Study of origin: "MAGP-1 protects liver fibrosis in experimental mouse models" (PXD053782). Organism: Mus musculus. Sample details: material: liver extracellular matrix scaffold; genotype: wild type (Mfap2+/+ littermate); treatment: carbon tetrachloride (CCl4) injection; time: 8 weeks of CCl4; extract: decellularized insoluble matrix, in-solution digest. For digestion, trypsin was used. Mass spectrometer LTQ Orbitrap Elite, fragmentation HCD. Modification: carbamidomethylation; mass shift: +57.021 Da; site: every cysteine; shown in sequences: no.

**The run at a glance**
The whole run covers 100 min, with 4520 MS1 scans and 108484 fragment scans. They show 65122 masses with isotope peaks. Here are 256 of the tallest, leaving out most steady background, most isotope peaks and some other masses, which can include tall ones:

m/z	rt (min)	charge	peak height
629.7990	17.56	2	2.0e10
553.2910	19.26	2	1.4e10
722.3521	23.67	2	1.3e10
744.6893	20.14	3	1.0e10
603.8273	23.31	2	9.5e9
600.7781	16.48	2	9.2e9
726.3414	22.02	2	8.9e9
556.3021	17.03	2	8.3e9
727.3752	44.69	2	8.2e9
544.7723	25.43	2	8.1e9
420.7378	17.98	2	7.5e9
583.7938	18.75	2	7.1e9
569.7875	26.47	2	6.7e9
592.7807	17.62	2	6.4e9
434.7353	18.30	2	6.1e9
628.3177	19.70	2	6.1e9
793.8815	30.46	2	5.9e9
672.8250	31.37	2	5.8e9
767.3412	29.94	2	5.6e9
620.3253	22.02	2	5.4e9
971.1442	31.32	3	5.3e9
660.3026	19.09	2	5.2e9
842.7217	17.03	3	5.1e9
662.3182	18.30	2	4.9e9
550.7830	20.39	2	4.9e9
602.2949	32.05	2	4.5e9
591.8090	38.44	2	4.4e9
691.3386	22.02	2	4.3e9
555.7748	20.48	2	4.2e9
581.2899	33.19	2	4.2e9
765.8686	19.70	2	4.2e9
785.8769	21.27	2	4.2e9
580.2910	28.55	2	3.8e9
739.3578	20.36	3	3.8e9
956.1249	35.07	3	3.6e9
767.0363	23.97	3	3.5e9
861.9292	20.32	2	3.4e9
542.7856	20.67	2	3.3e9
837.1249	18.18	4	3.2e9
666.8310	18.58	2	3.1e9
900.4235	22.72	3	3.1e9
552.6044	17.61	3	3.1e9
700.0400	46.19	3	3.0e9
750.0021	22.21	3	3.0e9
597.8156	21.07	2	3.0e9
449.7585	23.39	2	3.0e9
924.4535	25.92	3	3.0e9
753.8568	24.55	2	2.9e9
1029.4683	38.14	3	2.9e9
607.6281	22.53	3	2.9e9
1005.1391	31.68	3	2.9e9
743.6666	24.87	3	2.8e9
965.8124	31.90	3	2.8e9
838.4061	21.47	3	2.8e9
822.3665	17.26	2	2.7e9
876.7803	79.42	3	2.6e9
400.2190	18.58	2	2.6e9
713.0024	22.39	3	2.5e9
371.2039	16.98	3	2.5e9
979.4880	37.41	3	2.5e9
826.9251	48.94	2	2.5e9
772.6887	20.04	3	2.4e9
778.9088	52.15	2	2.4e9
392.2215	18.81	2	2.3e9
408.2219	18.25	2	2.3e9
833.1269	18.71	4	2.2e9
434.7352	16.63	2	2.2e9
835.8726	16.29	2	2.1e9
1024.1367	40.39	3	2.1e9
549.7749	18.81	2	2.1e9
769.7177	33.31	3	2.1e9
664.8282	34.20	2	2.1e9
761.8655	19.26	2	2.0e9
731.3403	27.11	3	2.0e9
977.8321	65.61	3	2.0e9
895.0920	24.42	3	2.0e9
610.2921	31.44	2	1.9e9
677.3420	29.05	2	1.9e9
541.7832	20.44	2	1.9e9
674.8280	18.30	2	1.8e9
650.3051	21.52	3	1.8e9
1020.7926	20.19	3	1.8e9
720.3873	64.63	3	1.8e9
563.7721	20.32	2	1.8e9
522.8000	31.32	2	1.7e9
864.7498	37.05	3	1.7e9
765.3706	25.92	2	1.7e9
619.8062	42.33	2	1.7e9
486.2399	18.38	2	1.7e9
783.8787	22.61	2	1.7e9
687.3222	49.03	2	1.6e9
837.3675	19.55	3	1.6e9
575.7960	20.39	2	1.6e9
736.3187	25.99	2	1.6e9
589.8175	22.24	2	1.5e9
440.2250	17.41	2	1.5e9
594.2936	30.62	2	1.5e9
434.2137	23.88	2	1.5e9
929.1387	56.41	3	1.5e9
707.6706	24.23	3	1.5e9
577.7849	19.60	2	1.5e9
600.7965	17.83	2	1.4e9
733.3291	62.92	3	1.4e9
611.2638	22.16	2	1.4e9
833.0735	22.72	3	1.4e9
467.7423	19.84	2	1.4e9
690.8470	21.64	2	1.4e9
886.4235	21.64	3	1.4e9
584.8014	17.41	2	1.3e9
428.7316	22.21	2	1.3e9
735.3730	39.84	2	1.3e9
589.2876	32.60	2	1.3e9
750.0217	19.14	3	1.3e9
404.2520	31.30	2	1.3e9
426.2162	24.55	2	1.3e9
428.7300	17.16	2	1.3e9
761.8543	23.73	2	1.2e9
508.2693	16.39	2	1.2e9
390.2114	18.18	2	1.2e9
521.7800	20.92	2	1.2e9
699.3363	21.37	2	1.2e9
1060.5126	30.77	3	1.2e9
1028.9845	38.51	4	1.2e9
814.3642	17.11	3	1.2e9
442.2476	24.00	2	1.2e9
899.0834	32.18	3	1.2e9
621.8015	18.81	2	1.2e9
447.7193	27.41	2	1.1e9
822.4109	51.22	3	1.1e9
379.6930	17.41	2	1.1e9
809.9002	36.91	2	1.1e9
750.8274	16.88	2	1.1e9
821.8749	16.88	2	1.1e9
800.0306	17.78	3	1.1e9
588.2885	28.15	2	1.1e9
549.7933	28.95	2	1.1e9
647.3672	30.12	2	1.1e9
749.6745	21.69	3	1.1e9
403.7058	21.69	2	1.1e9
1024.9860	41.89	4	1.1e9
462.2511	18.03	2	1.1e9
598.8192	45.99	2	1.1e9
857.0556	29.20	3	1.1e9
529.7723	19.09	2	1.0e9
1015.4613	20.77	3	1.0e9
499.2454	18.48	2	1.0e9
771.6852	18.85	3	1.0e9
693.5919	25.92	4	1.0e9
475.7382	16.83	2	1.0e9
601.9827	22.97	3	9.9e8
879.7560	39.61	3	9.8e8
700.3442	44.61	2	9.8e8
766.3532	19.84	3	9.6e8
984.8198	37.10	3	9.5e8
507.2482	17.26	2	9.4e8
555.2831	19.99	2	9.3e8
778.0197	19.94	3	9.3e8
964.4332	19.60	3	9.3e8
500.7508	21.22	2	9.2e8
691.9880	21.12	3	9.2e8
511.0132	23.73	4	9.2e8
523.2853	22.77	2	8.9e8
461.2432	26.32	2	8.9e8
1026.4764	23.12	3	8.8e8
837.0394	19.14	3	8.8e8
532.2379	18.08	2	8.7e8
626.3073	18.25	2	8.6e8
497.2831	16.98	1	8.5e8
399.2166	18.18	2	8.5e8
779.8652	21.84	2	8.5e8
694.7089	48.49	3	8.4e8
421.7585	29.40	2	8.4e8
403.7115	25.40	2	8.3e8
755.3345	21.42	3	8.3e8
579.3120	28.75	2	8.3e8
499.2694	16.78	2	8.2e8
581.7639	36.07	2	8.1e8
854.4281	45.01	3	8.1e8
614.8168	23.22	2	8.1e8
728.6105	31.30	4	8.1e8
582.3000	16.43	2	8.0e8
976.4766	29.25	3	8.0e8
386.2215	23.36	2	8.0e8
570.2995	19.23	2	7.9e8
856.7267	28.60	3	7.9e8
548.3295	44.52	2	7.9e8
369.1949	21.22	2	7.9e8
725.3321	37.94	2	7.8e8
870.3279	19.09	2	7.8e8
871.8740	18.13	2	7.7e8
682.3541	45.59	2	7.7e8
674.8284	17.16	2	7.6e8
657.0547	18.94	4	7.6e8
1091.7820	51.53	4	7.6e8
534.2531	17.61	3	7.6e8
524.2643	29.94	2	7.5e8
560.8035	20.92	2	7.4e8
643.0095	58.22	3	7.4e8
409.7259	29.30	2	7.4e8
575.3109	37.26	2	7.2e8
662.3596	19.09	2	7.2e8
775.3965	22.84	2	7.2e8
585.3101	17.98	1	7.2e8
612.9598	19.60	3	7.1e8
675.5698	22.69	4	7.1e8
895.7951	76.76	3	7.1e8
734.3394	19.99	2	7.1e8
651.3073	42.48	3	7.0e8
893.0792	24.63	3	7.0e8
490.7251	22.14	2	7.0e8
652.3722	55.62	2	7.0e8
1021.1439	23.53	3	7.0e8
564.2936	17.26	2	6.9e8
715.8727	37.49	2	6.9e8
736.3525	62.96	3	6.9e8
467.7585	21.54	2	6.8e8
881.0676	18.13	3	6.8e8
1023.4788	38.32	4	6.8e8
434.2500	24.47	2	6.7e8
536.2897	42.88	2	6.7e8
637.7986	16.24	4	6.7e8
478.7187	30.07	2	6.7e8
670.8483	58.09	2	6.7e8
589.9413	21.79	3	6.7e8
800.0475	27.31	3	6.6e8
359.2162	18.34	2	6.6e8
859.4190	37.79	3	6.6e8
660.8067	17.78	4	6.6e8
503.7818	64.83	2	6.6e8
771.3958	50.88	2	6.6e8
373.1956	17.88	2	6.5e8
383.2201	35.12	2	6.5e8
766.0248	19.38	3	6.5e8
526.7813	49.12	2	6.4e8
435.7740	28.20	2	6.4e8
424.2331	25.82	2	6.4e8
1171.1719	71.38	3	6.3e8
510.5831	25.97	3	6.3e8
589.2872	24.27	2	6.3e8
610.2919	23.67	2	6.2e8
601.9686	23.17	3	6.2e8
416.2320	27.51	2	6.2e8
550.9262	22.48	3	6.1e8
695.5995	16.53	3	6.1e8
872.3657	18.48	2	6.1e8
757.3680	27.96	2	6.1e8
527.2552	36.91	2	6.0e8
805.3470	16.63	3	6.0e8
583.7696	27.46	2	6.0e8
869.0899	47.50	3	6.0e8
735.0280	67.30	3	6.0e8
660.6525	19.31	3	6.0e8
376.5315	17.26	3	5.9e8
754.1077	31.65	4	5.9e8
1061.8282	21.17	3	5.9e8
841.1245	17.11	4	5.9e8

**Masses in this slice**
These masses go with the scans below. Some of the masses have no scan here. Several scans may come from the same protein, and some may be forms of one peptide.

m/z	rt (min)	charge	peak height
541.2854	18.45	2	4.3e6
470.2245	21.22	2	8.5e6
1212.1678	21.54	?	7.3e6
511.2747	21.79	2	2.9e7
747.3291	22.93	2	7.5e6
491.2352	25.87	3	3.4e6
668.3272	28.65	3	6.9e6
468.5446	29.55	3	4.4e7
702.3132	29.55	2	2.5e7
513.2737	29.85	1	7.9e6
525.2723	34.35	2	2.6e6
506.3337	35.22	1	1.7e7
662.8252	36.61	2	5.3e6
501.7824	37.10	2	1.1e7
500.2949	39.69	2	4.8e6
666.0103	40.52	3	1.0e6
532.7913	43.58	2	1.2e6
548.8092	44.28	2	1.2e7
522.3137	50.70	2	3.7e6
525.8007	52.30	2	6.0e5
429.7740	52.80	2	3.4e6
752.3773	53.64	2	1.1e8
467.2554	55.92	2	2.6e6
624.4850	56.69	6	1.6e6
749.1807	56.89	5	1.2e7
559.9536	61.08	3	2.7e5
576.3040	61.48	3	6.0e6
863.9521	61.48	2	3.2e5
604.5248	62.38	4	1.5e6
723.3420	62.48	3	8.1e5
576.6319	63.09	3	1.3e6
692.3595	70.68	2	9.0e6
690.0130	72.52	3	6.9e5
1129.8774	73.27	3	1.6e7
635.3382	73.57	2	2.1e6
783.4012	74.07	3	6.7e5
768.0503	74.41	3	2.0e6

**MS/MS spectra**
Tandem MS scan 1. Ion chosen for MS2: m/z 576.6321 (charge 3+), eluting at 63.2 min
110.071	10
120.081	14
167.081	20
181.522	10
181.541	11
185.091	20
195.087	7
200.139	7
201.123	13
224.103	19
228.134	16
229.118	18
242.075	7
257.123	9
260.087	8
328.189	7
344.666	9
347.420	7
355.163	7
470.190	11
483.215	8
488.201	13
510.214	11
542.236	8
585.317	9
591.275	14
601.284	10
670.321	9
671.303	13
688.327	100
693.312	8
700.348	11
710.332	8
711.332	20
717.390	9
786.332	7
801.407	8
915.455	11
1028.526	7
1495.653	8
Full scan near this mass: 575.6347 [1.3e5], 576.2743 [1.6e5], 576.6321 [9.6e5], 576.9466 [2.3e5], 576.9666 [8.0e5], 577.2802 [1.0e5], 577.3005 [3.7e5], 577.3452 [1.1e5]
Ranked matches:
- DGSIDLVINLPNN[+0.9840]NTK - about even, 50%
- DGSIDLVINLPNNN[+0.9840]TK - less likely, 30%
- DGSIDLVINLPN[+0.9840]NNTK - less likely, 20%
Localization is not certain.
Fragment matches, taking the likeliest candidate: 688.327 -> y6, 229.118 -> internal-ID, 228.134 -> internal-IN, 591.275 -> y5, 488.201 -> b5, 201.123 -> internal-SI, 671.303 -> y6-NH3, 915.455 -> y8, 470.190 -> b5-H2O, 700.348 -> b7, 601.284 -> b6, 670.321 -> y6-H2O, 344.666 -> y6²⁺, 801.407 -> y7, 260.087 -> b3, 200.139 -> internal-IN-CO, 242.075 -> b3-H2O, 1028.526 -> y9, 328.189 -> internal-DLV, 355.163 -> b4-H2O

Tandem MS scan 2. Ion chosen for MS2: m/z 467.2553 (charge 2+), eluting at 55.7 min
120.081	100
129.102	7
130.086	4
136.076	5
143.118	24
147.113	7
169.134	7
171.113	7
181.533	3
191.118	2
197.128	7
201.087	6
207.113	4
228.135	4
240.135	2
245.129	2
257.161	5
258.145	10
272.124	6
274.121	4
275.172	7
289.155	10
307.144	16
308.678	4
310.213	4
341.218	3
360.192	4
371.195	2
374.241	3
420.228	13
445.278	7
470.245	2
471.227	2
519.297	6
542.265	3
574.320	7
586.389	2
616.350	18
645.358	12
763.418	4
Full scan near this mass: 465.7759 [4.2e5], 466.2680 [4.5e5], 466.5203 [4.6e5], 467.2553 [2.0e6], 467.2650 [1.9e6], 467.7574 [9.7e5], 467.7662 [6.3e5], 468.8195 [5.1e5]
Ranked matches:
- [+27.9949]-LFAEAVQK - highly likely, 85%
Fragment matches: 120.081 -> imm F, 143.118 -> internal-AV-CO, 645.358 -> y6, 258.145 -> y2-NH3, 289.155 -> b2, 275.172 -> y2, 574.320 -> y5, 171.113 -> internal-AV, 445.278 -> y4, 147.113 -> y1, 129.102 -> y1-H2O, 272.124 -> internal-AEA, 201.087 -> internal-AE, 257.161 -> y2-H2O, 130.086 -> y1-NH3, 360.192 -> b3, 228.135 -> internal-VQ, 374.241 -> y3, 542.265 -> b5-H2O, 471.227 -> b4-H2O, 371.195 -> internal-AEAV

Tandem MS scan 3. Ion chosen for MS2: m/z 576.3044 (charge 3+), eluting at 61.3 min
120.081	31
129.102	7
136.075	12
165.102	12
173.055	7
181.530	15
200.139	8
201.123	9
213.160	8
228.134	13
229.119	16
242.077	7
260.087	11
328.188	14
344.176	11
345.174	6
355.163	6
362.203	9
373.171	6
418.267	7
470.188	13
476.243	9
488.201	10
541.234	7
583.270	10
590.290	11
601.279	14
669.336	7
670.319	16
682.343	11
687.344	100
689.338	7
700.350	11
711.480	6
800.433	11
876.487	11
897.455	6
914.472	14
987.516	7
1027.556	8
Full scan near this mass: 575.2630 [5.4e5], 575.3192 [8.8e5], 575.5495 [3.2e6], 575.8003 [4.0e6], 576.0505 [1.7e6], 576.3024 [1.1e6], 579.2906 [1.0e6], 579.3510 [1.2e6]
Ranked matches:
- DGSIDLVINLPNNNTK - almost certain, 99%
Fragment matches: 687.344 -> y6, 229.119 -> internal-ID, 670.319 -> y6-NH3, 914.472 -> y8, 328.188 -> internal-DLV, 601.279 -> b6, 470.188 -> b5-H2O, 228.134 -> internal-IN, 344.176 -> y6²⁺, 260.087 -> b3, 682.343 -> b7-H2O, 700.350 -> b7, 800.433 -> y7, 590.290 -> y5, 488.201 -> b5, 583.270 -> b6-H2O, 201.123 -> internal-SI, 362.203 -> y3, 476.243 -> y4, 200.139 -> internal-IN-CO, 1027.556 -> y9, 213.160 -> internal-LV, 129.102 -> y1-H2O, 173.055 -> b2, 669.336 -> y6-H2O, 541.234 -> internal-PNNNT, 242.077 -> b3-H2O, 345.174 -> y3-NH3, 373.171 -> b4, 897.455 -> y8-NH3, 355.163 -> b4-H2O

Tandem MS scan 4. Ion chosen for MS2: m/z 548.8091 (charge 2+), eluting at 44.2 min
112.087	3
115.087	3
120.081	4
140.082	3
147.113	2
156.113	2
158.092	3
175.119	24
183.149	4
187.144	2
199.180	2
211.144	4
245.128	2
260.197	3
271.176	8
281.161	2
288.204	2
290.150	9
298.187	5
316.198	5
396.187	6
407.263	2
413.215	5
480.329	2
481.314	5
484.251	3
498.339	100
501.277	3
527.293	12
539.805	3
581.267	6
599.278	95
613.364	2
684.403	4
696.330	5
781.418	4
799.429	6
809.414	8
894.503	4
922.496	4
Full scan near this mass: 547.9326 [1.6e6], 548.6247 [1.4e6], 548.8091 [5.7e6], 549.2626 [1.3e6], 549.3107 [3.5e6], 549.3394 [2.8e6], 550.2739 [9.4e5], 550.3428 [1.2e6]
Ranked matches:
- [+27.9949]-LRDADPILR - highly likely, 85%
Fragment matches: 498.339 -> y4, 599.278 -> b5, 175.119 -> y1, 271.176 -> y2-NH3, 809.414 -> b7, 581.267 -> b5-H2O, 799.429 -> y7, 396.187 -> b3-NH3, 413.215 -> b3, 298.187 -> b2, 696.330 -> b6, 481.314 -> y4-NH3, 781.418 -> y7-H2O, 211.144 -> internal-PI, 922.496 -> b8, 183.149 -> internal-PI-CO, 684.403 -> y6, 894.503 -> a8, 112.087 -> imm R-NH3, 158.092 -> y1-NH3, 539.805 -> precursor-H2O²⁺, 484.251 -> b4, 288.204 -> y2, 613.364 -> y5, 480.329 -> y4-H2O, 281.161 -> b2-NH3

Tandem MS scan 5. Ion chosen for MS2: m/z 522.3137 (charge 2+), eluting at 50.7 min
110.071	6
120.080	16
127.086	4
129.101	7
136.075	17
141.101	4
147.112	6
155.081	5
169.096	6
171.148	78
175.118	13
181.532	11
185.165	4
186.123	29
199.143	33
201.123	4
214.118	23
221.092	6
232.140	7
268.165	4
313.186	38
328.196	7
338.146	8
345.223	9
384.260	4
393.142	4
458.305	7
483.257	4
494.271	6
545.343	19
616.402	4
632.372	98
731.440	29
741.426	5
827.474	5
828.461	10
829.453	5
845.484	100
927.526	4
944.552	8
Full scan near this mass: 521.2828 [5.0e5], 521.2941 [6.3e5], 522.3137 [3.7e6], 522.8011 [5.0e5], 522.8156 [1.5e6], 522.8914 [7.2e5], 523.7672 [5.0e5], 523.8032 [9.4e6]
Ranked matches:
- VVNVSSILGR - almost certain, 99%
Fragment matches: 845.484 -> y8, 632.372 -> y6, 171.148 -> a2, 313.186 -> b3, 199.143 -> b2, 731.440 -> y7, 186.123 -> internal-VN-CO, 214.118 -> internal-VN, 545.343 -> y5, 175.118 -> y1, 828.461 -> y8-NH3, 345.223 -> y3, 944.552 -> y9, 232.140 -> y2, 458.305 -> y4, 328.196 -> y3-NH3, 827.474 -> y8-H2O, 201.123 -> internal-SI, 927.526 -> y9-NH3

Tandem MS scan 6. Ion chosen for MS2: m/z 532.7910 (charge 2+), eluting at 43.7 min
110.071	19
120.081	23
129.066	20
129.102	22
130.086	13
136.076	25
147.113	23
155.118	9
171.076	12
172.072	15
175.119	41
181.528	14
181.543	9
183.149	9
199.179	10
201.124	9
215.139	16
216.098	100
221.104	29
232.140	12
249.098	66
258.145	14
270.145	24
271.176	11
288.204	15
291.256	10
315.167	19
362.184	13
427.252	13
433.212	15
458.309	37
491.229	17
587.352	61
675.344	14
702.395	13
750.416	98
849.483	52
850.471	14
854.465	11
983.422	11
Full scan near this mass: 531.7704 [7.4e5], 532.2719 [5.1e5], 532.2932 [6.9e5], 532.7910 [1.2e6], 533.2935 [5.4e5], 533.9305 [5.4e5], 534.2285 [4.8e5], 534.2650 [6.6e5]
Ranked matches:
- TNVYEGLLR - almost certain, 99%
Fragment matches: 216.098 -> b2, 750.416 -> y6, 587.352 -> y5, 849.483 -> y7, 175.119 -> y1, 458.309 -> y4, 136.076 -> imm Y, 315.167 -> b3, 288.204 -> y2, 271.176 -> y2-NH3

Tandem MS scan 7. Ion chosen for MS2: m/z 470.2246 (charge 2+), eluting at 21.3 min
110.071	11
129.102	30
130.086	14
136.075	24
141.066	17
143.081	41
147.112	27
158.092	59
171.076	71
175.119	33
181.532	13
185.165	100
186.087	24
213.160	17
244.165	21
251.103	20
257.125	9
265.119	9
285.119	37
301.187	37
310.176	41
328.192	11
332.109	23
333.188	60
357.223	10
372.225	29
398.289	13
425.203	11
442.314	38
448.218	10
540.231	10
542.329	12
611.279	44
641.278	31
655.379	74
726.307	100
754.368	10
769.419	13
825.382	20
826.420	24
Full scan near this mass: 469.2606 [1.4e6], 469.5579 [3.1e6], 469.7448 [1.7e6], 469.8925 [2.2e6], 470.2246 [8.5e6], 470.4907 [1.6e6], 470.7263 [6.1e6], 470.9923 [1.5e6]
Ranked matches:
- NAITDDYK - almost certain, 99%
Fragment matches: 158.092 -> a2, 310.176 -> y2, 641.278 -> y5, 129.102 -> y1-H2O, 147.112 -> y1, 186.087 -> b2, 136.075 -> imm Y, 332.109 -> internal-TDD, 130.086 -> y1-NH3, 425.203 -> y3, 540.231 -> y4, 754.368 -> y6

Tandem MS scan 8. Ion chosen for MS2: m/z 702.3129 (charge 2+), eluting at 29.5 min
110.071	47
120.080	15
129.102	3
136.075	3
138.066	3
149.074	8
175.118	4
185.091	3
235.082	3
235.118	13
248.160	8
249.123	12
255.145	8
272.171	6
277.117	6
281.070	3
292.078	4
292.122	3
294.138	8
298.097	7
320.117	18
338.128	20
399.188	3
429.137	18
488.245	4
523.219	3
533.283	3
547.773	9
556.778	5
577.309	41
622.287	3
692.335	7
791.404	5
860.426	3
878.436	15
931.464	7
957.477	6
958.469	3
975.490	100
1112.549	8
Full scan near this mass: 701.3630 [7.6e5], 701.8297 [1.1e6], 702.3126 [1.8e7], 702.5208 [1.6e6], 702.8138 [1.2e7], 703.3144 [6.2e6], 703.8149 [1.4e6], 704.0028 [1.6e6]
Ranked matches:
- MCHPSVDGFTPR - almost certain, 99%
Fragment matches: 975.490 -> y9, 110.071 -> imm H, 577.309 -> y5, 429.137 -> b3, 878.436 -> y8, 120.080 -> imm F, 235.118 -> internal-HP, 249.123 -> internal-FT, 547.773 -> y10-H2O²⁺, 255.145 -> y2-NH3, 1112.549 -> y10, 692.335 -> y6, 298.097 -> internal-CH, 957.477 -> y9-H2O, 272.171 -> y2, 791.404 -> y7, 556.778 -> y10²⁺, 488.245 -> y9²⁺, 292.078 -> b2, 175.118 -> y1, 860.426 -> y8-H2O, 399.188 -> internal-PSVD, 958.469 -> y9-NH3, 185.091 -> internal-PS

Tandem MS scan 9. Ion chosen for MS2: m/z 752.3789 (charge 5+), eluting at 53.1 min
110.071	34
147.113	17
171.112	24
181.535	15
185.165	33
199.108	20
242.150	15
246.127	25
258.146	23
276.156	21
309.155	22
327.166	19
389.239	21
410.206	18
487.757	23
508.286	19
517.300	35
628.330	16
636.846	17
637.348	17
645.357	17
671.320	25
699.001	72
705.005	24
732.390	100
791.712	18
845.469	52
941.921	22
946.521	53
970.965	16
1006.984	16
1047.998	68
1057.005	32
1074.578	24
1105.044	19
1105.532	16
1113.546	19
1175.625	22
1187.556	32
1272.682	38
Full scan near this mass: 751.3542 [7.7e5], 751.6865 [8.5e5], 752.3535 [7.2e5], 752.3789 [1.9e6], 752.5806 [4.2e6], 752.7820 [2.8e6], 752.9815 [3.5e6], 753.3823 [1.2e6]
Ranked matches:
- VISHAISEHVEDAGVHSGDATLM[+15.9949]LPTQTISQGAIEK - almost certain, 99%
Fragment matches: 732.390 -> y7, 1047.998 -> b21-H2O²⁺, 946.521 -> y9, 845.469 -> y8, 1272.682 -> y12, 517.300 -> y5, 110.071 -> imm H, 185.165 -> a2, 1057.005 -> b21²⁺, 671.320 -> b20³⁺, 705.005 -> b21³⁺, 1074.578 -> y10, 171.112 -> internal-PT-CO, 487.757 -> b9²⁺, 258.146 -> y2-H2O, 1175.625 -> y11, 309.155 -> internal-PTQ-H2O, 276.156 -> y2, 389.239 -> y3, 199.108 -> internal-PT, 327.166 -> internal-PTQ, 1113.546 -> b22²⁺, 508.286 -> b5, 791.712 -> b23³⁺, 637.348 -> y12²⁺ 13C, 147.113 -> y1, 645.357 -> y6, 636.846 -> y12²⁺, 628.330 -> y6-NH3, 970.965 -> b19²⁺, 242.150 -> internal-GAI

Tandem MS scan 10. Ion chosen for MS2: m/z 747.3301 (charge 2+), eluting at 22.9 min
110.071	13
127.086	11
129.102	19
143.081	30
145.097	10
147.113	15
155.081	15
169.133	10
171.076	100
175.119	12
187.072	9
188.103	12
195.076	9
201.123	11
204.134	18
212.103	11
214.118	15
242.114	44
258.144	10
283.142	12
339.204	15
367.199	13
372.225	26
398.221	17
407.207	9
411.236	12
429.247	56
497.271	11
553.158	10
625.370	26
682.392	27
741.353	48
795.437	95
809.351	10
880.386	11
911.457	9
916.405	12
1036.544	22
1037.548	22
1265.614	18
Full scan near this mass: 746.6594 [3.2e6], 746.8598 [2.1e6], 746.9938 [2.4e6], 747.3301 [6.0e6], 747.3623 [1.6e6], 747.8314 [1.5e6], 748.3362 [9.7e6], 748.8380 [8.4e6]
Ranked matches:
- NPTETAASAEDMTR - highly likely, 90%
Fragment matches: 175.119 -> y1, 880.386 -> y8, 212.103 -> b2, 809.351 -> y7, 407.207 -> y3, 195.076 -> b2-NH3

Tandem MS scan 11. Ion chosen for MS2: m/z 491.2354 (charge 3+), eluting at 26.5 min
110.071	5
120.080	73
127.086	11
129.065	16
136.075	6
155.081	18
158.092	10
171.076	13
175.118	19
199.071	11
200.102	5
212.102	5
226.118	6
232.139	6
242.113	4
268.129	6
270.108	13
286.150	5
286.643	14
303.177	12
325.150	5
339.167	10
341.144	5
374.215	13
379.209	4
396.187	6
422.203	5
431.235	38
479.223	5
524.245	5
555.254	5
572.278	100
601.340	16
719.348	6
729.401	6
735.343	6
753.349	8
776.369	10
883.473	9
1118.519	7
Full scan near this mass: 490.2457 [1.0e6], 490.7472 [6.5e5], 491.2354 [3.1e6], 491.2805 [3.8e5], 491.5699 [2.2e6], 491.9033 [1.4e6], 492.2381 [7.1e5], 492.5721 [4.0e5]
Ranked matches: unidentified

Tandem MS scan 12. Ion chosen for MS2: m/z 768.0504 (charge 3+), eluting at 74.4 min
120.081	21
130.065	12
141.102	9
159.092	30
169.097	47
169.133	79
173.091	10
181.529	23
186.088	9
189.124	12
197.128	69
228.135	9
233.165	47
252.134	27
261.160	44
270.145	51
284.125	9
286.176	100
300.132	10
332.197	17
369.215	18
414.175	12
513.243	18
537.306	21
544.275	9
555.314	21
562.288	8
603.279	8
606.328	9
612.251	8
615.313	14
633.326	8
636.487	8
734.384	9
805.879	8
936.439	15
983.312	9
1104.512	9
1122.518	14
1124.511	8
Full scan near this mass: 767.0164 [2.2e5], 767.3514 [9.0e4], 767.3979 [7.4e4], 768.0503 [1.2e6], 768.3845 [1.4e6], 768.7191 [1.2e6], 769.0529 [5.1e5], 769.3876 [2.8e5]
Ranked matches:
- LFATEATSDWLNANNVPATPVA - highly likely, 90%
Fragment matches: 286.176 -> y3, 169.133 -> internal-VP-CO, 197.128 -> internal-VP, 270.145 -> internal-PAT, 169.097 -> internal-PA, 233.165 -> a2, 261.160 -> b2, 159.092 -> imm W, 252.134 -> internal-PAT-H2O, 555.314 -> y6, 120.081 -> imm F, 537.306 -> y6-H2O, 369.215 -> y4-H2O, 332.197 -> b3, 936.439 -> b9, 615.313 -> b6-H2O, 1122.518 -> b10, 189.124 -> y2, 414.175 -> internal-NANN, 173.091 -> internal-AT, 300.132 -> internal-NAN, 228.135 -> internal-LN, 141.102 -> internal-PA-CO, 1104.512 -> b10-H2O, 186.088 -> internal-NA, 544.275 -> b5-H2O, 633.326 -> b6, 562.288 -> b5

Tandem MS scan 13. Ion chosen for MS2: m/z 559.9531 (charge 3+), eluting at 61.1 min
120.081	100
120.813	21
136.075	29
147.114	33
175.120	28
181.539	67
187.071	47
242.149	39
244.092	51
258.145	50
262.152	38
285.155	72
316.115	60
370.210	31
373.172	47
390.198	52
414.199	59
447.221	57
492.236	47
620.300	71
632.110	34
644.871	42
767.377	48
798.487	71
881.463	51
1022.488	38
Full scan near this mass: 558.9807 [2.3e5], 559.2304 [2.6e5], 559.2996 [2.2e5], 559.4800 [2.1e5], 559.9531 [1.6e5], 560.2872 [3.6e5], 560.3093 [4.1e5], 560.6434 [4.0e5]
Ranked matches:
- ADELQLQLFQTESR - almost certain, 99%
Fragment matches: 120.081 -> imm F, 620.300 -> y5, 316.115 -> b3, 767.377 -> y6, 187.071 -> b2, 492.236 -> y4, 262.152 -> y2, 370.210 -> internal-QLQ, 175.120 -> y1

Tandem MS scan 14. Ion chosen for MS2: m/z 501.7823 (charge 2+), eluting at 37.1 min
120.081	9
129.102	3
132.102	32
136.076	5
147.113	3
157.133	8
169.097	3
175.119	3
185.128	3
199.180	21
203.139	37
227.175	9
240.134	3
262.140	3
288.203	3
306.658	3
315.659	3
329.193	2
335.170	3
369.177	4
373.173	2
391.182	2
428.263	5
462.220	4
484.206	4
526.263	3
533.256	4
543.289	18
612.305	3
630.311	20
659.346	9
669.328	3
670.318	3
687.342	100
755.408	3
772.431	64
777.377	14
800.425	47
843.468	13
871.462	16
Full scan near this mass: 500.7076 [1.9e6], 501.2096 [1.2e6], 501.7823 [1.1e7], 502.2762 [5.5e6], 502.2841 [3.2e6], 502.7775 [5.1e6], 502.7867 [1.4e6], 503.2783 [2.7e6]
Ranked matches:
- RTAVDSGIAL - almost certain, 99%
Fragment matches: 687.342 -> b7, 772.431 -> a8, 800.425 -> b8, 203.139 -> y2, 132.102 -> y1, 543.289 -> b5, 871.462 -> b9, 843.468 -> a9, 659.346 -> a7, 428.263 -> b4, 669.328 -> b7-H2O, 612.305 -> b6-H2O, 670.318 -> b7-NH3, 526.263 -> b5-NH3, 185.128 -> y2-H2O, 306.658 -> b6-H2O²⁺, 335.170 -> b7-H2O²⁺, 329.193 -> b3, 373.173 -> internal-AVDS

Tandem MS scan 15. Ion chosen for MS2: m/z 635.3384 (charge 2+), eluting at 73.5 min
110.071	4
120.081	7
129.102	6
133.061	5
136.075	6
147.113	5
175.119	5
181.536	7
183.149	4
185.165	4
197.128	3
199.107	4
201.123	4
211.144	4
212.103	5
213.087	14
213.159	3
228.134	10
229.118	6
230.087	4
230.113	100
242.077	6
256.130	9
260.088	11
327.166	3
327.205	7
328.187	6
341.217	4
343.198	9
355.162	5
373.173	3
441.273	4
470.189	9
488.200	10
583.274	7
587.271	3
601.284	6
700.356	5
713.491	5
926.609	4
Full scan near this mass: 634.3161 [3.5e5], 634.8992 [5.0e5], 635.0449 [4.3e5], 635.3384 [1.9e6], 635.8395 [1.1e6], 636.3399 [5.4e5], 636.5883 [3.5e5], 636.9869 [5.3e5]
Compared with scan 3, this peptide measures about 457.23 Da lighter. The peaks in common include scan 3's b3, b4, b5, b6 and b7. Shifted by that mass: scan 3's y5 to 133.061 (y1 here), y6 to 230.113 (y2 here), y7 to 343.198 (y3 here).
Ranked matches:
- DGSIDLVINLPN - almost certain, 99%
Fragment matches: 230.113 -> y2, 213.087 -> y2-NH3, 260.088 -> b3, 228.134 -> internal-IN, 488.200 -> b5, 343.198 -> y3, 470.189 -> b5-H2O, 583.274 -> b6-H2O, 327.205 -> internal-VIN, 242.077 -> b3-H2O, 229.118 -> internal-ID, 601.284 -> b6, 328.187 -> internal-DLV, 700.356 -> b7, 133.061 -> y1, 355.162 -> b4-H2O, 212.103 -> y2-H2O, 211.144 -> internal-LP, 201.123 -> internal-SI, 183.149 -> internal-LP-CO, 185.165 -> internal-LV-CO, 341.217 -> internal-INL, 441.273 -> internal-IDLV, 213.159 -> internal-LV, 373.173 -> b4

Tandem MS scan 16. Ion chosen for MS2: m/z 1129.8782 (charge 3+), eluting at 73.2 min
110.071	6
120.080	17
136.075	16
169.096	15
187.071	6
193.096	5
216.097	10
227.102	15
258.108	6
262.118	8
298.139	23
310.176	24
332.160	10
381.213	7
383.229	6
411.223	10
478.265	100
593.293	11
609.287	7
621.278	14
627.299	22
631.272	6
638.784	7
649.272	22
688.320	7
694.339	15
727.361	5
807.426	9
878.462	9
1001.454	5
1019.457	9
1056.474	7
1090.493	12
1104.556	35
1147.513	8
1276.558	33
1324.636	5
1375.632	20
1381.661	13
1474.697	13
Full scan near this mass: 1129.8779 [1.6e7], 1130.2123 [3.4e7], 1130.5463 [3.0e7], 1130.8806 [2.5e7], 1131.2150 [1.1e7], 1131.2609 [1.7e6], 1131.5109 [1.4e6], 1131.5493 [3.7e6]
Ranked matches:
- GYSFGHPSSVAGEVVFNTGLGGYPEALTDPAYK - almost certain, 99%
Fragment matches: 478.265 -> y4, 1104.556 -> y10, 1276.558 -> b13, 310.176 -> y2, 298.139 -> internal-PEA, 649.272 -> b6, 627.299 -> internal-PEALTD, 1375.632 -> b14, 120.080 -> imm F, 136.075 -> imm Y, 169.096 -> internal-PA, 227.102 -> internal-PE, 694.339 -> y6, 621.278 -> a6, 1474.697 -> b15, 1381.661 -> y13, 1090.493 -> b11, 593.293 -> y5, 332.160 -> internal-PAY, 216.097 -> internal-NT, 411.223 -> internal-PEAL, 1019.457 -> b10, 878.462 -> y8, 807.426 -> y7, 1147.513 -> b12, 262.118 -> internal-FN, 688.320 -> b14²⁺, 381.213 -> y3, 638.784 -> b13²⁺, 187.071 -> internal-GE, 258.108 -> internal-AGE, 110.071 -> imm H, 1324.636 -> y12, 193.096 -> a2, 1001.454 -> b10-H2O

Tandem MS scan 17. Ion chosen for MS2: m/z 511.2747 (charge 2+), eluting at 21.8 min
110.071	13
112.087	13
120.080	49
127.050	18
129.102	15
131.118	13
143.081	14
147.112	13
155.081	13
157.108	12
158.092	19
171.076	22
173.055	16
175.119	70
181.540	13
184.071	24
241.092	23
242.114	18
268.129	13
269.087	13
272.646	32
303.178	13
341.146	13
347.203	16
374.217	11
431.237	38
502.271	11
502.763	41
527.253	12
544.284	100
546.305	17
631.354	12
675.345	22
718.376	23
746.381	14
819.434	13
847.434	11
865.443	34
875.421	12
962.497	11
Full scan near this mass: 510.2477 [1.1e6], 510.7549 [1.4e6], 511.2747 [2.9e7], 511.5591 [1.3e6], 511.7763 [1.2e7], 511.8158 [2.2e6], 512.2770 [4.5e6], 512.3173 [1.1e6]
Ranked matches:
- RFLEEATR - almost certain, 99%
Fragment matches: 175.119 -> y1, 120.080 -> imm F, 502.763 -> precursor-NH3²⁺, 865.443 -> y7, 718.376 -> y6, 675.345 -> b5, 158.092 -> y1-NH3, 546.305 -> b4, 347.203 -> y3, 746.381 -> b6, 819.434 -> a7, 112.087 -> imm R-NH3, 157.108 -> y1-H2O, 502.271 -> precursor-H2O²⁺, 847.434 -> b7

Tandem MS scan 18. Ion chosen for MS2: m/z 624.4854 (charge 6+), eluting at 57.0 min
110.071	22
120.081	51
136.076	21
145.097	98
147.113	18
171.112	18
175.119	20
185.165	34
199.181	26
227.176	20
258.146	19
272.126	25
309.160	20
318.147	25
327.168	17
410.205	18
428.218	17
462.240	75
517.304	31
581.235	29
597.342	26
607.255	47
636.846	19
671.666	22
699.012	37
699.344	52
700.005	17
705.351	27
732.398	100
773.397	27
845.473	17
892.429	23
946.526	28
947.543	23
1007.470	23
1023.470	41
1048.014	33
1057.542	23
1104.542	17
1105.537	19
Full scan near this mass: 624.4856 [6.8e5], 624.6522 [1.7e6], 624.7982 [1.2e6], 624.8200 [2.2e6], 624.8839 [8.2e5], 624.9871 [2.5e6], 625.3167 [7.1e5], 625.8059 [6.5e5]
Relative to scan 9, this peptide measures about 15.99 Da lighter. Shared peaks include that scan's y1, y5, y7, y8, y9 and y12²⁺.
Ranked matches:
- VISHAISEHVEDAGVHSGDATLMLPTQTISQGAIEK - about even, 60%
Fragment matches: 732.398 -> y7, 185.165 -> a2, 1048.014 -> b21-H2O²⁺, 517.304 -> y5, 946.526 -> y9, 1057.542 -> y10-NH3, 110.071 -> imm H, 309.160 -> internal-PTQ-H2O, 258.146 -> y2-H2O, 636.846 -> y12²⁺, 147.113 -> y1, 428.218 -> internal-PTQT, 327.168 -> internal-PTQ, 1104.542 -> b22-H2O²⁺, 845.473 -> y8

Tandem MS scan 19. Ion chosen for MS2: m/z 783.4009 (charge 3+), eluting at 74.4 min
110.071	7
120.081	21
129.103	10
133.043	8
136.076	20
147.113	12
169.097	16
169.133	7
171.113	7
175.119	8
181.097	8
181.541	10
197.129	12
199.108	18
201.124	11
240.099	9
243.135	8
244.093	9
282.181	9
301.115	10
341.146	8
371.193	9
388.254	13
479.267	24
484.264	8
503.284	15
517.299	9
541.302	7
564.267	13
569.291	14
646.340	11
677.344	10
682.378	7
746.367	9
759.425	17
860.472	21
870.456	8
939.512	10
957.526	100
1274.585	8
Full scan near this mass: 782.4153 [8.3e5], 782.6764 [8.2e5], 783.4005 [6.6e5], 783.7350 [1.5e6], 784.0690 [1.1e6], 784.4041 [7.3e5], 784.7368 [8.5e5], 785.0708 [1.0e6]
Ranked matches:
- LDTSFLEQGDVSVPTLEQLEK - highly likely, 90%
Fragment matches: 957.526 -> y8, 479.267 -> y8²⁺, 120.081 -> imm F, 860.472 -> y7, 199.108 -> internal-PT, 759.425 -> y6, 569.291 -> internal-PTLEQ, 564.267 -> b5, 147.113 -> y1, 197.129 -> internal-VP, 646.340 -> y5, 201.124 -> a2, 677.344 -> b6, 129.103 -> y1-H2O, 939.512 -> y8-H2O, 301.115 -> internal-QGD, 371.193 -> internal-LEQ, 517.299 -> y4, 243.135 -> internal-LE, 181.097 -> internal-PT-H2O, 1274.585 -> b12-H2O, 682.378 -> internal-PTLEQL, 169.133 -> internal-VP-CO, 171.113 -> internal-PT-CO

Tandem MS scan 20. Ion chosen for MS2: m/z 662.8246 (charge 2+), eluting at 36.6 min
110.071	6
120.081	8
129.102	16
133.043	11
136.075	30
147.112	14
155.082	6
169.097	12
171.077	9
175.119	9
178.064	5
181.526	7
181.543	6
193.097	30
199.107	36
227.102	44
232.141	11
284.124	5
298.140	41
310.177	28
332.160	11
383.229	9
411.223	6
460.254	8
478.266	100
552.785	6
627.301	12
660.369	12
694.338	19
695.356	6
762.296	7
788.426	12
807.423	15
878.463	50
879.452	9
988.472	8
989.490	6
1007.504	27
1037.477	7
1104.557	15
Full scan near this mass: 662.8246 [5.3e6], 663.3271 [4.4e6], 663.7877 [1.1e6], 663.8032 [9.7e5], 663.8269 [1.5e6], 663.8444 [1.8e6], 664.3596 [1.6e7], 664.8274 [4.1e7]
Against scan 16, the neutral mass is about 2062.98 Da lighter. Recurring here: scan 16's y2, y4, y6, y7, y8 and y10.
Ranked matches:
- GYPEALTDPAYK - almost certain, 99%
Fragment matches: 478.266 -> y4, 878.463 -> y8, 227.102 -> internal-PE, 298.140 -> internal-PEA, 199.107 -> internal-PE-CO, 193.097 -> a2, 136.075 -> imm Y, 310.177 -> y2, 1007.504 -> y9, 694.338 -> y6, 129.102 -> y1-H2O, 807.423 -> y7, 1104.557 -> y10, 147.112 -> y1, 169.097 -> internal-PA, 627.301 -> internal-PEALTD, 332.160 -> internal-PAY, 460.254 -> y4-H2O, 552.785 -> y10²⁺, 411.223 -> internal-PEAL, 989.490 -> y9-H2O, 284.124 -> internal-DPA

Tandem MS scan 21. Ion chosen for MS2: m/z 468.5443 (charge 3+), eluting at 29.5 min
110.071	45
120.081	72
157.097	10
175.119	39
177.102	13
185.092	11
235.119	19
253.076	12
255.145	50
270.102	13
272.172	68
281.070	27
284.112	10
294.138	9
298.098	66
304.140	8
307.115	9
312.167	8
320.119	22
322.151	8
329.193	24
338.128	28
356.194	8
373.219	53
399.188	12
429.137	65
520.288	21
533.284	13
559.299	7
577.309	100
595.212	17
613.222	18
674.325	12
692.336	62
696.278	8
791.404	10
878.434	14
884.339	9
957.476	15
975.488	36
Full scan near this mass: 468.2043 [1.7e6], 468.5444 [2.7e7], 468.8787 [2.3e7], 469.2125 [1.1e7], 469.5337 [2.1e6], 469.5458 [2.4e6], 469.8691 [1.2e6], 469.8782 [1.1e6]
The same neutral mass as scan 8, at another charge and at about the same time. Recurring here: scan 8's b3, y1, y2, y5, y6, y7, y8 and y9.
Ranked matches:
- MCHPSVDGFTPR - almost certain, 99%
Fragment matches: 577.309 -> y5, 120.081 -> imm F, 272.172 -> y2, 298.098 -> internal-CH, 429.137 -> b3, 692.336 -> y6, 373.219 -> y3, 255.145 -> y2-NH3, 110.071 -> imm H, 175.119 -> y1, 975.488 -> y9, 520.288 -> y4, 235.119 -> internal-HP, 613.222 -> b5, 595.212 -> b5-H2O, 957.476 -> y9-H2O, 878.434 -> y8, 270.102 -> internal-CH-CO, 674.325 -> y6-H2O, 399.188 -> internal-PSVD, 185.092 -> internal-PS, 157.097 -> internal-PS-CO, 791.404 -> y7, 884.339 -> b8, 307.115 -> b5²⁺, 322.151 -> internal-HPS, 304.140 -> internal-HPS-H2O, 356.194 -> y3-NH3, 559.299 -> y5-H2O

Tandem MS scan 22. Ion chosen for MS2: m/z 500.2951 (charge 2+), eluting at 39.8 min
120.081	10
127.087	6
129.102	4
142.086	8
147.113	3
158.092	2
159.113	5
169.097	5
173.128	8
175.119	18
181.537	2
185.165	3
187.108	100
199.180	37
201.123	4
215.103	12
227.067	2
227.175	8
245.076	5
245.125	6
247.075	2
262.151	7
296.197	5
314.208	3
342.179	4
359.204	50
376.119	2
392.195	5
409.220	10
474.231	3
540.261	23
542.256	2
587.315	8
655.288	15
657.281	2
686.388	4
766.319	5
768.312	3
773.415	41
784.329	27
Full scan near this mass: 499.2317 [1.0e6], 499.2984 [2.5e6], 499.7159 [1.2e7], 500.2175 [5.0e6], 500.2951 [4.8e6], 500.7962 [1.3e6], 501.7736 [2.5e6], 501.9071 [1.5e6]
Ranked matches:
- LISVIDPSR - almost certain, 99%
Fragment matches: 187.108 -> internal-SV, 359.204 -> y3, 773.415 -> y7, 199.180 -> a2, 175.119 -> y1, 587.315 -> y5, 227.175 -> b2, 173.128 -> internal-IS-CO, 262.151 -> y2, 245.125 -> y2-NH3, 169.097 -> internal-SV-H2O, 296.197 -> b3-H2O, 159.113 -> internal-SV-CO, 201.123 -> internal-IS, 342.179 -> y3-NH3, 686.388 -> y6, 474.231 -> y4, 314.208 -> b3, 158.092 -> y1-NH3

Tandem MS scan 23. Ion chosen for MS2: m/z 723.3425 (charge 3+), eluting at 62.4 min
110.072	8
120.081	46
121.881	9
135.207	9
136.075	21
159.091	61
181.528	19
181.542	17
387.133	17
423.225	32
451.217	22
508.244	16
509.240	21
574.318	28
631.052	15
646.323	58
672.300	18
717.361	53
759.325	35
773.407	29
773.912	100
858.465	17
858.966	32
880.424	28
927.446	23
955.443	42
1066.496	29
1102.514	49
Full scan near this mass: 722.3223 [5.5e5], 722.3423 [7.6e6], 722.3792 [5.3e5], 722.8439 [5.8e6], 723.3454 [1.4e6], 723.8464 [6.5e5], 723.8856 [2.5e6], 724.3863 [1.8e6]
Ranked matches:
- VREDGDSPVFWYAPECLK - highly likely, 90%
Fragment matches: 159.091 -> imm W, 646.323 -> y5, 717.361 -> y6, 1102.514 -> b10, 120.081 -> b2-NH3²⁺, 955.443 -> b9, 759.325 -> b7, 1066.496 -> y8, 880.424 -> y7, 927.446 -> a9, 136.075 -> imm Y, 672.300 -> b6, 387.133 -> internal-PEC

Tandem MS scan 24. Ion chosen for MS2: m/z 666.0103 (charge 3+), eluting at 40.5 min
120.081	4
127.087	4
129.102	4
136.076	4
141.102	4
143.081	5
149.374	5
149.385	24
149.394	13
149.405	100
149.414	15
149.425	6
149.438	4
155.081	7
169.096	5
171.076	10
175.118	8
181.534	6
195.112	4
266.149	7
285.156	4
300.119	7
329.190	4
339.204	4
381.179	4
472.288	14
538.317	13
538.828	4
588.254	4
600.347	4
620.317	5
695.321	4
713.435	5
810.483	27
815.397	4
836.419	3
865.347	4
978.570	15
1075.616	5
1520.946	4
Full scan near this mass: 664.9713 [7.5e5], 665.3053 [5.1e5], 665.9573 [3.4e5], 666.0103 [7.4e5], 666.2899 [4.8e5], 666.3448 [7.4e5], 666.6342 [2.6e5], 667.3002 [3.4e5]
Ranked matches:
- ALQDM[+15.9949]SSTAPPAPLQPSIR - highly likely, 90%
Fragment matches: 810.483 -> y7, 978.570 -> y9, 472.288 -> y4, 538.317 -> y10²⁺, 175.118 -> y1, 266.149 -> internal-APP, 1075.616 -> y10, 713.435 -> y6, 600.347 -> y5, 339.204 -> internal-PLQ

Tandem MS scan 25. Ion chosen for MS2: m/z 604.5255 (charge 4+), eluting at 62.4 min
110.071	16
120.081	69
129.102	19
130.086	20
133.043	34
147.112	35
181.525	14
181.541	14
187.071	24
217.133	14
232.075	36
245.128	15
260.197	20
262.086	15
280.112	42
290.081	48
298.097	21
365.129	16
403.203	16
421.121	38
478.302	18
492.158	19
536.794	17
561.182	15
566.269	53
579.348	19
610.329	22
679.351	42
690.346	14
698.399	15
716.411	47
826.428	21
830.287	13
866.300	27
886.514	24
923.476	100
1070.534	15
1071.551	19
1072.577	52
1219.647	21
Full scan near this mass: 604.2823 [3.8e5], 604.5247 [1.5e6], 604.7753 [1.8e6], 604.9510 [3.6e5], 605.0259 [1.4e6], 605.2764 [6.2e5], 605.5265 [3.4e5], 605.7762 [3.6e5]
Ranked matches:
- CEMASTGEVACFGEGIHTAFLK - almost certain, 99%
Fragment matches: 120.081 -> imm F, 1072.577 -> y10, 290.081 -> b2, 716.411 -> y6, 421.121 -> b3, 232.075 -> internal-AC, 147.112 -> y1, 133.043 -> a1, 866.300 -> b8, 886.514 -> y8, 187.071 -> internal-GE, 610.329 -> y11²⁺, 1219.647 -> y11, 260.197 -> y2, 130.086 -> y1-NH3, 129.102 -> y1-H2O, 492.158 -> b4, 579.348 -> y5, 478.302 -> y4, 536.794 -> y10²⁺, 110.071 -> imm H, 365.129 -> internal-CFG, 262.086 -> a2, 698.399 -> y6-H2O, 561.182 -> b5-H2O, 690.346 -> y12²⁺

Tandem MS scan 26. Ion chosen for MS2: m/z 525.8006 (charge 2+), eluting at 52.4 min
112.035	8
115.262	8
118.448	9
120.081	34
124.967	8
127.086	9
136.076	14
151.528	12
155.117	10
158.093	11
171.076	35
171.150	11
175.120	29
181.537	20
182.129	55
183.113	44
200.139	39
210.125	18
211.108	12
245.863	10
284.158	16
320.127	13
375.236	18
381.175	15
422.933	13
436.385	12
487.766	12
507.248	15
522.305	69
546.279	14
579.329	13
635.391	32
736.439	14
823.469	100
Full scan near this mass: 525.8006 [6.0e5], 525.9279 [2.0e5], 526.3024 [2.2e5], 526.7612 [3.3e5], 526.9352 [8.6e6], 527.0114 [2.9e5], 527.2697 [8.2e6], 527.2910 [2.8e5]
Ranked matches:
- QVSTIFSLR - almost certain, 99%
Fragment matches: 823.469 -> y7, 522.305 -> y4, 200.139 -> a2, 120.081 -> imm F, 635.391 -> y5, 175.120 -> y1, 210.125 -> b2-H2O, 375.236 -> y3, 736.439 -> y6, 211.108 -> b2-NH3, 158.093 -> y1-NH3

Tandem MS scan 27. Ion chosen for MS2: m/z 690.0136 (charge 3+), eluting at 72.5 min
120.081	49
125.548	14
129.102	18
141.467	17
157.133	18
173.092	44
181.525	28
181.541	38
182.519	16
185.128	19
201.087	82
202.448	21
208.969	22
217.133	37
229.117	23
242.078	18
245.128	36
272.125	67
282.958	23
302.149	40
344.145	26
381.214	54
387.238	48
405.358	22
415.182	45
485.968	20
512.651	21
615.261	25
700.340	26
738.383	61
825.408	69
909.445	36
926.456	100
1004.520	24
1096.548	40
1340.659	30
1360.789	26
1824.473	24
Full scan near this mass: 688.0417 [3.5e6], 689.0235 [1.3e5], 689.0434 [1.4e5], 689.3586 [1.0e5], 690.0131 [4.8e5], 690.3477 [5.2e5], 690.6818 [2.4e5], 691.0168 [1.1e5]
Ranked matches:
- AEAIDDIPFGITSNSGVFSK - highly likely, 90%
Fragment matches: 926.456 -> y9, 201.087 -> b2, 825.408 -> b8, 272.125 -> b3, 738.383 -> y7, 381.214 -> y3, 120.081 -> imm F, 415.182 -> internal-AIDD, 173.092 -> a2, 1096.548 -> y11, 302.149 -> internal-PFG, 217.133 -> internal-PF-CO, 245.128 -> internal-PF, 909.445 -> y9-NH3, 1340.659 -> y13, 344.145 -> internal-IDD, 615.261 -> b6, 229.117 -> internal-ID, 185.128 -> internal-AI, 129.102 -> y1-H2O, 157.133 -> internal-AI-CO

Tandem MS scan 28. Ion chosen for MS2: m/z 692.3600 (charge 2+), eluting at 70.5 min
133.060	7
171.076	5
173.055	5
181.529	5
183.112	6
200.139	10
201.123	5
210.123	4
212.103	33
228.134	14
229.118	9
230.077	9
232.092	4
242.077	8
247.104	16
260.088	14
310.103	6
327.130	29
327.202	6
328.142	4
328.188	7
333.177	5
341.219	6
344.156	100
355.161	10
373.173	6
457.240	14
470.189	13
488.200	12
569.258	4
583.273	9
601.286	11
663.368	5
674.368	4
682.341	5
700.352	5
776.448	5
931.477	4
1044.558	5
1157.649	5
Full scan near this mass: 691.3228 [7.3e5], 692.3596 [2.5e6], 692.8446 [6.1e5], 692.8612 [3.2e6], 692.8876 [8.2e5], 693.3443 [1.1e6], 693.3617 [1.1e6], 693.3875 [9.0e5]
Compared with scan 15, this peptide measures about 114.04 Da heavier. Recurring here: that scan's b3, b4, b5, b6, b7 and y1. Moved by the same mass: scan 15's y2 to 344.156 (y3 here), y3 to 457.240 (y4 here).
Ranked matches:
- DGSIDLVINLPNN - almost certain, 99%
Fragment matches: 344.156 -> y3, 212.103 -> internal-PN, 327.130 -> y3-NH3, 247.104 -> y2, 260.088 -> b3, 457.240 -> y4, 228.134 -> internal-IN, 470.189 -> b5-H2O, 488.200 -> b5, 601.286 -> b6, 200.139 -> internal-IN-CO, 355.161 -> b4-H2O, 583.273 -> b6-H2O, 230.077 -> y2-NH3, 229.118 -> internal-ID, 242.077 -> b3-H2O, 133.060 -> y1, 328.188 -> internal-DLV, 341.219 -> internal-INL, 373.173 -> b4, 327.202 -> internal-VIN, 183.112 -> internal-SI-H2O, 700.352 -> b7, 173.055 -> b2, 682.341 -> b7-H2O, 201.123 -> internal-SI, 232.092 -> a3

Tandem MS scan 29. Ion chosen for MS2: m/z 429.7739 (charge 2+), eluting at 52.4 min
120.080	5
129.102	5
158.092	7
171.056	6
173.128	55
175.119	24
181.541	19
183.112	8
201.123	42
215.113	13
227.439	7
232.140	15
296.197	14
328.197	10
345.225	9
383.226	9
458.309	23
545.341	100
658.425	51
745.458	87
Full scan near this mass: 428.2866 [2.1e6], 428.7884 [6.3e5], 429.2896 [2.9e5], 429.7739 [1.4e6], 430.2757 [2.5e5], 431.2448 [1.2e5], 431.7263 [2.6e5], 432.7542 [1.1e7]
Ranked matches:
- ISISLLGR - almost certain, 99%
Fragment matches: 545.341 -> y5, 745.458 -> y7, 173.128 -> a2, 658.425 -> y6, 201.123 -> b2, 175.119 -> y1, 458.309 -> y4, 232.140 -> y2, 296.197 -> b3-H2O, 215.113 -> y2-NH3, 328.197 -> y3-NH3, 383.226 -> b4-H2O, 345.225 -> y3, 183.112 -> b2-H2O, 158.092 -> y1-NH3

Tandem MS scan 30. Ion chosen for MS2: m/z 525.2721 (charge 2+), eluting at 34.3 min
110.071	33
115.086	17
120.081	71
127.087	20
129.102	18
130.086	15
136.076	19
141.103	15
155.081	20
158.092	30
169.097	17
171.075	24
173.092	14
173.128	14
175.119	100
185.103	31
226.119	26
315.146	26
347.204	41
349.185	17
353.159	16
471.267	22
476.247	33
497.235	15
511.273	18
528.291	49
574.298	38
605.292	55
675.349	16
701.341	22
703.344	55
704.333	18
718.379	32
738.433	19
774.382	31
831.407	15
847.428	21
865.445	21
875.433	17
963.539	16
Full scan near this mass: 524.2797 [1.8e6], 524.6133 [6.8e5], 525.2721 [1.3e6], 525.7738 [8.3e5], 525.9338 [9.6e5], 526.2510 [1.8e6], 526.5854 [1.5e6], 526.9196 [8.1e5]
Compared with scan 17, the neutral mass is about 27.99 Da heavier. Shared peaks include scan 17's y1, y3, y6 and y7. Moved by the same mass: scan 17's b4 to 574.298, b5 to 703.344, b6 to 774.382, b7 to 875.433.
Ranked matches:
- [+27.9949]-RFLEEATR - highly likely, 85%
Fragment matches: 175.119 -> y1, 120.081 -> imm F, 703.344 -> b5, 605.292 -> y5, 347.204 -> y3, 574.298 -> b4, 476.247 -> y4, 718.379 -> y6, 185.103 -> b1, 774.382 -> b6, 158.092 -> y1-NH3, 315.146 -> b2-NH3, 701.341 -> y6-NH3, 865.445 -> y7, 847.428 -> y7-H2O, 155.081 -> internal-AT-H2O, 875.433 -> b7, 675.349 -> a5, 173.092 -> internal-AT

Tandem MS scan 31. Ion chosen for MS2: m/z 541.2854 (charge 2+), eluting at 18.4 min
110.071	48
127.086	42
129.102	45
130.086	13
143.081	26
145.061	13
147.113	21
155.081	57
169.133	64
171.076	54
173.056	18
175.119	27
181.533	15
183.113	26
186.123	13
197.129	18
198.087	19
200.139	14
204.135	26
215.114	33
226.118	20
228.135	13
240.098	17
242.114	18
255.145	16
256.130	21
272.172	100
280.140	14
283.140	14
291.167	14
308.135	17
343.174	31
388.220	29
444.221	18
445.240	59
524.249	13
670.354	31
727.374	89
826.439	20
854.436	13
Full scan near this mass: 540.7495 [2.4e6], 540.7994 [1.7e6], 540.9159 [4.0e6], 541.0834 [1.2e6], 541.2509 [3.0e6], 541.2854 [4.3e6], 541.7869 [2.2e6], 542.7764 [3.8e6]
Ranked matches:
- TGPVGPQGPSGK - highly likely, 90%
Fragment matches: 727.374 -> y8, 445.240 -> y5, 129.102 -> y1-H2O, 670.354 -> y7, 388.220 -> y4, 204.135 -> y2, 147.113 -> y1, 256.130 -> b3, 826.439 -> y9, 242.114 -> internal-GPS, 283.140 -> internal-GPQ, 291.167 -> y3, 130.086 -> y1-NH3, 228.135 -> a3, 524.249 -> internal-PQGPSG, 186.123 -> y2-H2O

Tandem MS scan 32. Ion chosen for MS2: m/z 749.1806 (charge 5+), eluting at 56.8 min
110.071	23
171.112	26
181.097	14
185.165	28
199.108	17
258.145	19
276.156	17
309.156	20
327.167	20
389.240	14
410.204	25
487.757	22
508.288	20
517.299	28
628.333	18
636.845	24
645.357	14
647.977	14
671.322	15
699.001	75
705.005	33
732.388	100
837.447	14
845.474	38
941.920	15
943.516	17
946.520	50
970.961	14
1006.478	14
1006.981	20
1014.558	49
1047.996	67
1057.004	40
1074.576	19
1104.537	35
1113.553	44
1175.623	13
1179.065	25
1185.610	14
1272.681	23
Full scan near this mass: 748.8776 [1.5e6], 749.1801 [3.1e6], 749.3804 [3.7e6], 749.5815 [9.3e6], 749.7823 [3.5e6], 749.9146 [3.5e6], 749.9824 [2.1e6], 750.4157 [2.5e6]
Compared with scan 9, the neutral mass is about 15.99 Da lighter. Shared peaks include that scan's y6, y7, y8, y9, y10, y11, y12 and y12²⁺.
Ranked matches:
- VISHAISEHVEDAGVHSGDATLMLPTQTISQGAIEK - almost certain, 99%
Fragment matches: 732.388 -> y7, 1047.996 -> b21-H2O²⁺, 946.520 -> y9, 1113.553 -> b22²⁺, 1057.004 -> b21²⁺, 845.474 -> y8, 1104.537 -> b22-H2O²⁺, 705.005 -> b21³⁺, 185.165 -> a2, 517.299 -> y5, 171.112 -> internal-PT-CO, 1179.065 -> b23²⁺, 636.845 -> y12²⁺, 110.071 -> imm H, 1272.681 -> y12, 487.757 -> b9²⁺, 327.167 -> internal-PTQ, 1006.981 -> b20²⁺ 13C, 508.288 -> b5, 309.156 -> internal-PTQ-H2O, 1074.576 -> y10, 258.145 -> y2-H2O, 628.333 -> y6-NH3, 199.108 -> internal-PT, 276.156 -> y2, 671.322 -> b20³⁺, 1006.478 -> b20²⁺, 645.357 -> y6, 181.097 -> internal-PT-H2O, 837.447 -> b8, 389.240 -> y3, 970.961 -> b19²⁺, 1175.623 -> y11

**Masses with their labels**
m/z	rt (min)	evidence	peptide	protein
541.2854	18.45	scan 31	TGPVGPQGPSGK	-
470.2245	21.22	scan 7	NAITDDYK	Mapkapk2
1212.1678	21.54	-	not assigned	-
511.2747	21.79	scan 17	RFLEEATR	Cps1
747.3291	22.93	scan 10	NPTETAASAEDMTR	Sh3bp1
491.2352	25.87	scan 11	not assigned	-
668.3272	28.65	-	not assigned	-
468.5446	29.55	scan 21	MCHPSVDGFTPR	Cps1
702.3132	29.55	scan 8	MCHPSVDGFTPR	Cps1
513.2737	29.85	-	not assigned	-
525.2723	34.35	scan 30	[+27.9949]-RFLEEATR	Cps1
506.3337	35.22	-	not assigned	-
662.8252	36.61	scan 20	GYPEALTDPAYK	Cps1
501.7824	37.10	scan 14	RTAVDSGIAL	Cps1
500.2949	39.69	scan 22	LISVIDPSR	Card9
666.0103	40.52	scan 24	ALQDM[+15.9949]SSTAPPAPLQPSIR	Inppl1
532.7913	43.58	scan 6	TNVYEGLLR	Tyk2
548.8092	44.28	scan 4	[+27.9949]-LRDADPILR	Cps1
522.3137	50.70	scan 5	VVNVSSILGR	Rdh16f2
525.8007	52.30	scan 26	QVSTIFSLR	Card9
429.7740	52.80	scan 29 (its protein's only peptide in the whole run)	ISISLLGR	Bpifa2 (rests on one peptide)
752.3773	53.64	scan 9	VISHAISEHVEDAGVHSGDATLM[+15.9949]LPTQTISQGAIEK	Cps1
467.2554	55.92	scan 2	[+27.9949]-LFAEAVQK	Cps1
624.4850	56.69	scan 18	VISHAISEHVEDAGVHSGDATLMLPTQTISQGAIEK (uncertain)	Cps1, if the peptide is right
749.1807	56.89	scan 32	VISHAISEHVEDAGVHSGDATLMLPTQTISQGAIEK	Cps1
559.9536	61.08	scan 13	ADELQLQLFQTESR	Card9
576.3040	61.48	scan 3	DGSIDLVINLPNNNTK	Cps1
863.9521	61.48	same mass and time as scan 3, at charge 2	DGSIDLVINLPNNNTK	Cps1
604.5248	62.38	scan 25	CEMASTGEVACFGEGIHTAFLK	Cps1
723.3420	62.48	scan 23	VREDGDSPVFWYAPECLK	Tyk2
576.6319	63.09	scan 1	DGSIDLVINLPNN[+0.9840]NTK (site uncertain)	Cps1
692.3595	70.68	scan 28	DGSIDLVINLPNN	Cps1
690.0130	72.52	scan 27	AEAIDDIPFGITSNSGVFSK	P4hb
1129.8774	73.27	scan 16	GYSFGHPSSVAGEVVFNTGLGGYPEALTDPAYK	Cps1
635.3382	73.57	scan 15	DGSIDLVINLPN	Cps1
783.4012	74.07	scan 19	LDTSFLEQGDVSVPTLEQLEK	Mvk
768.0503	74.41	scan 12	LFATEATSDWLNANNVPATPVA	Cps1

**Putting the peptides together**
- Scans 1, 2, 3, 4, 8, 9, 12, 14, 15, 16, 17, 20, 21, 25, 28, 30 and 32: 13 peptides of Carbamoyl-phosphate synthase [ammonia], mitochondrial (Cps1, Q8C196). These scans cover residues 58-90, 815-826, 1150-1157, 1187-1222, 1318-1348, 1388-1409, 1429-1444, 1454-1463 and 1472-1479 of its 1500 residues. Scan 18 may belong here too.
- Scans 6 and 23: 2 peptides of Non-receptor tyrosine-protein kinase TYK2 (Tyk2, Q9R117). These scans cover residues 601-609 and 1054-1071 of its 1184 residues.
- Scans 13, 22 and 26: 3 peptides of Caspase recruitment domain-containing protein 9 (Card9, A2AIV8). These scans cover residues 21-29, 297-305 and 392-405 of its 536 residues.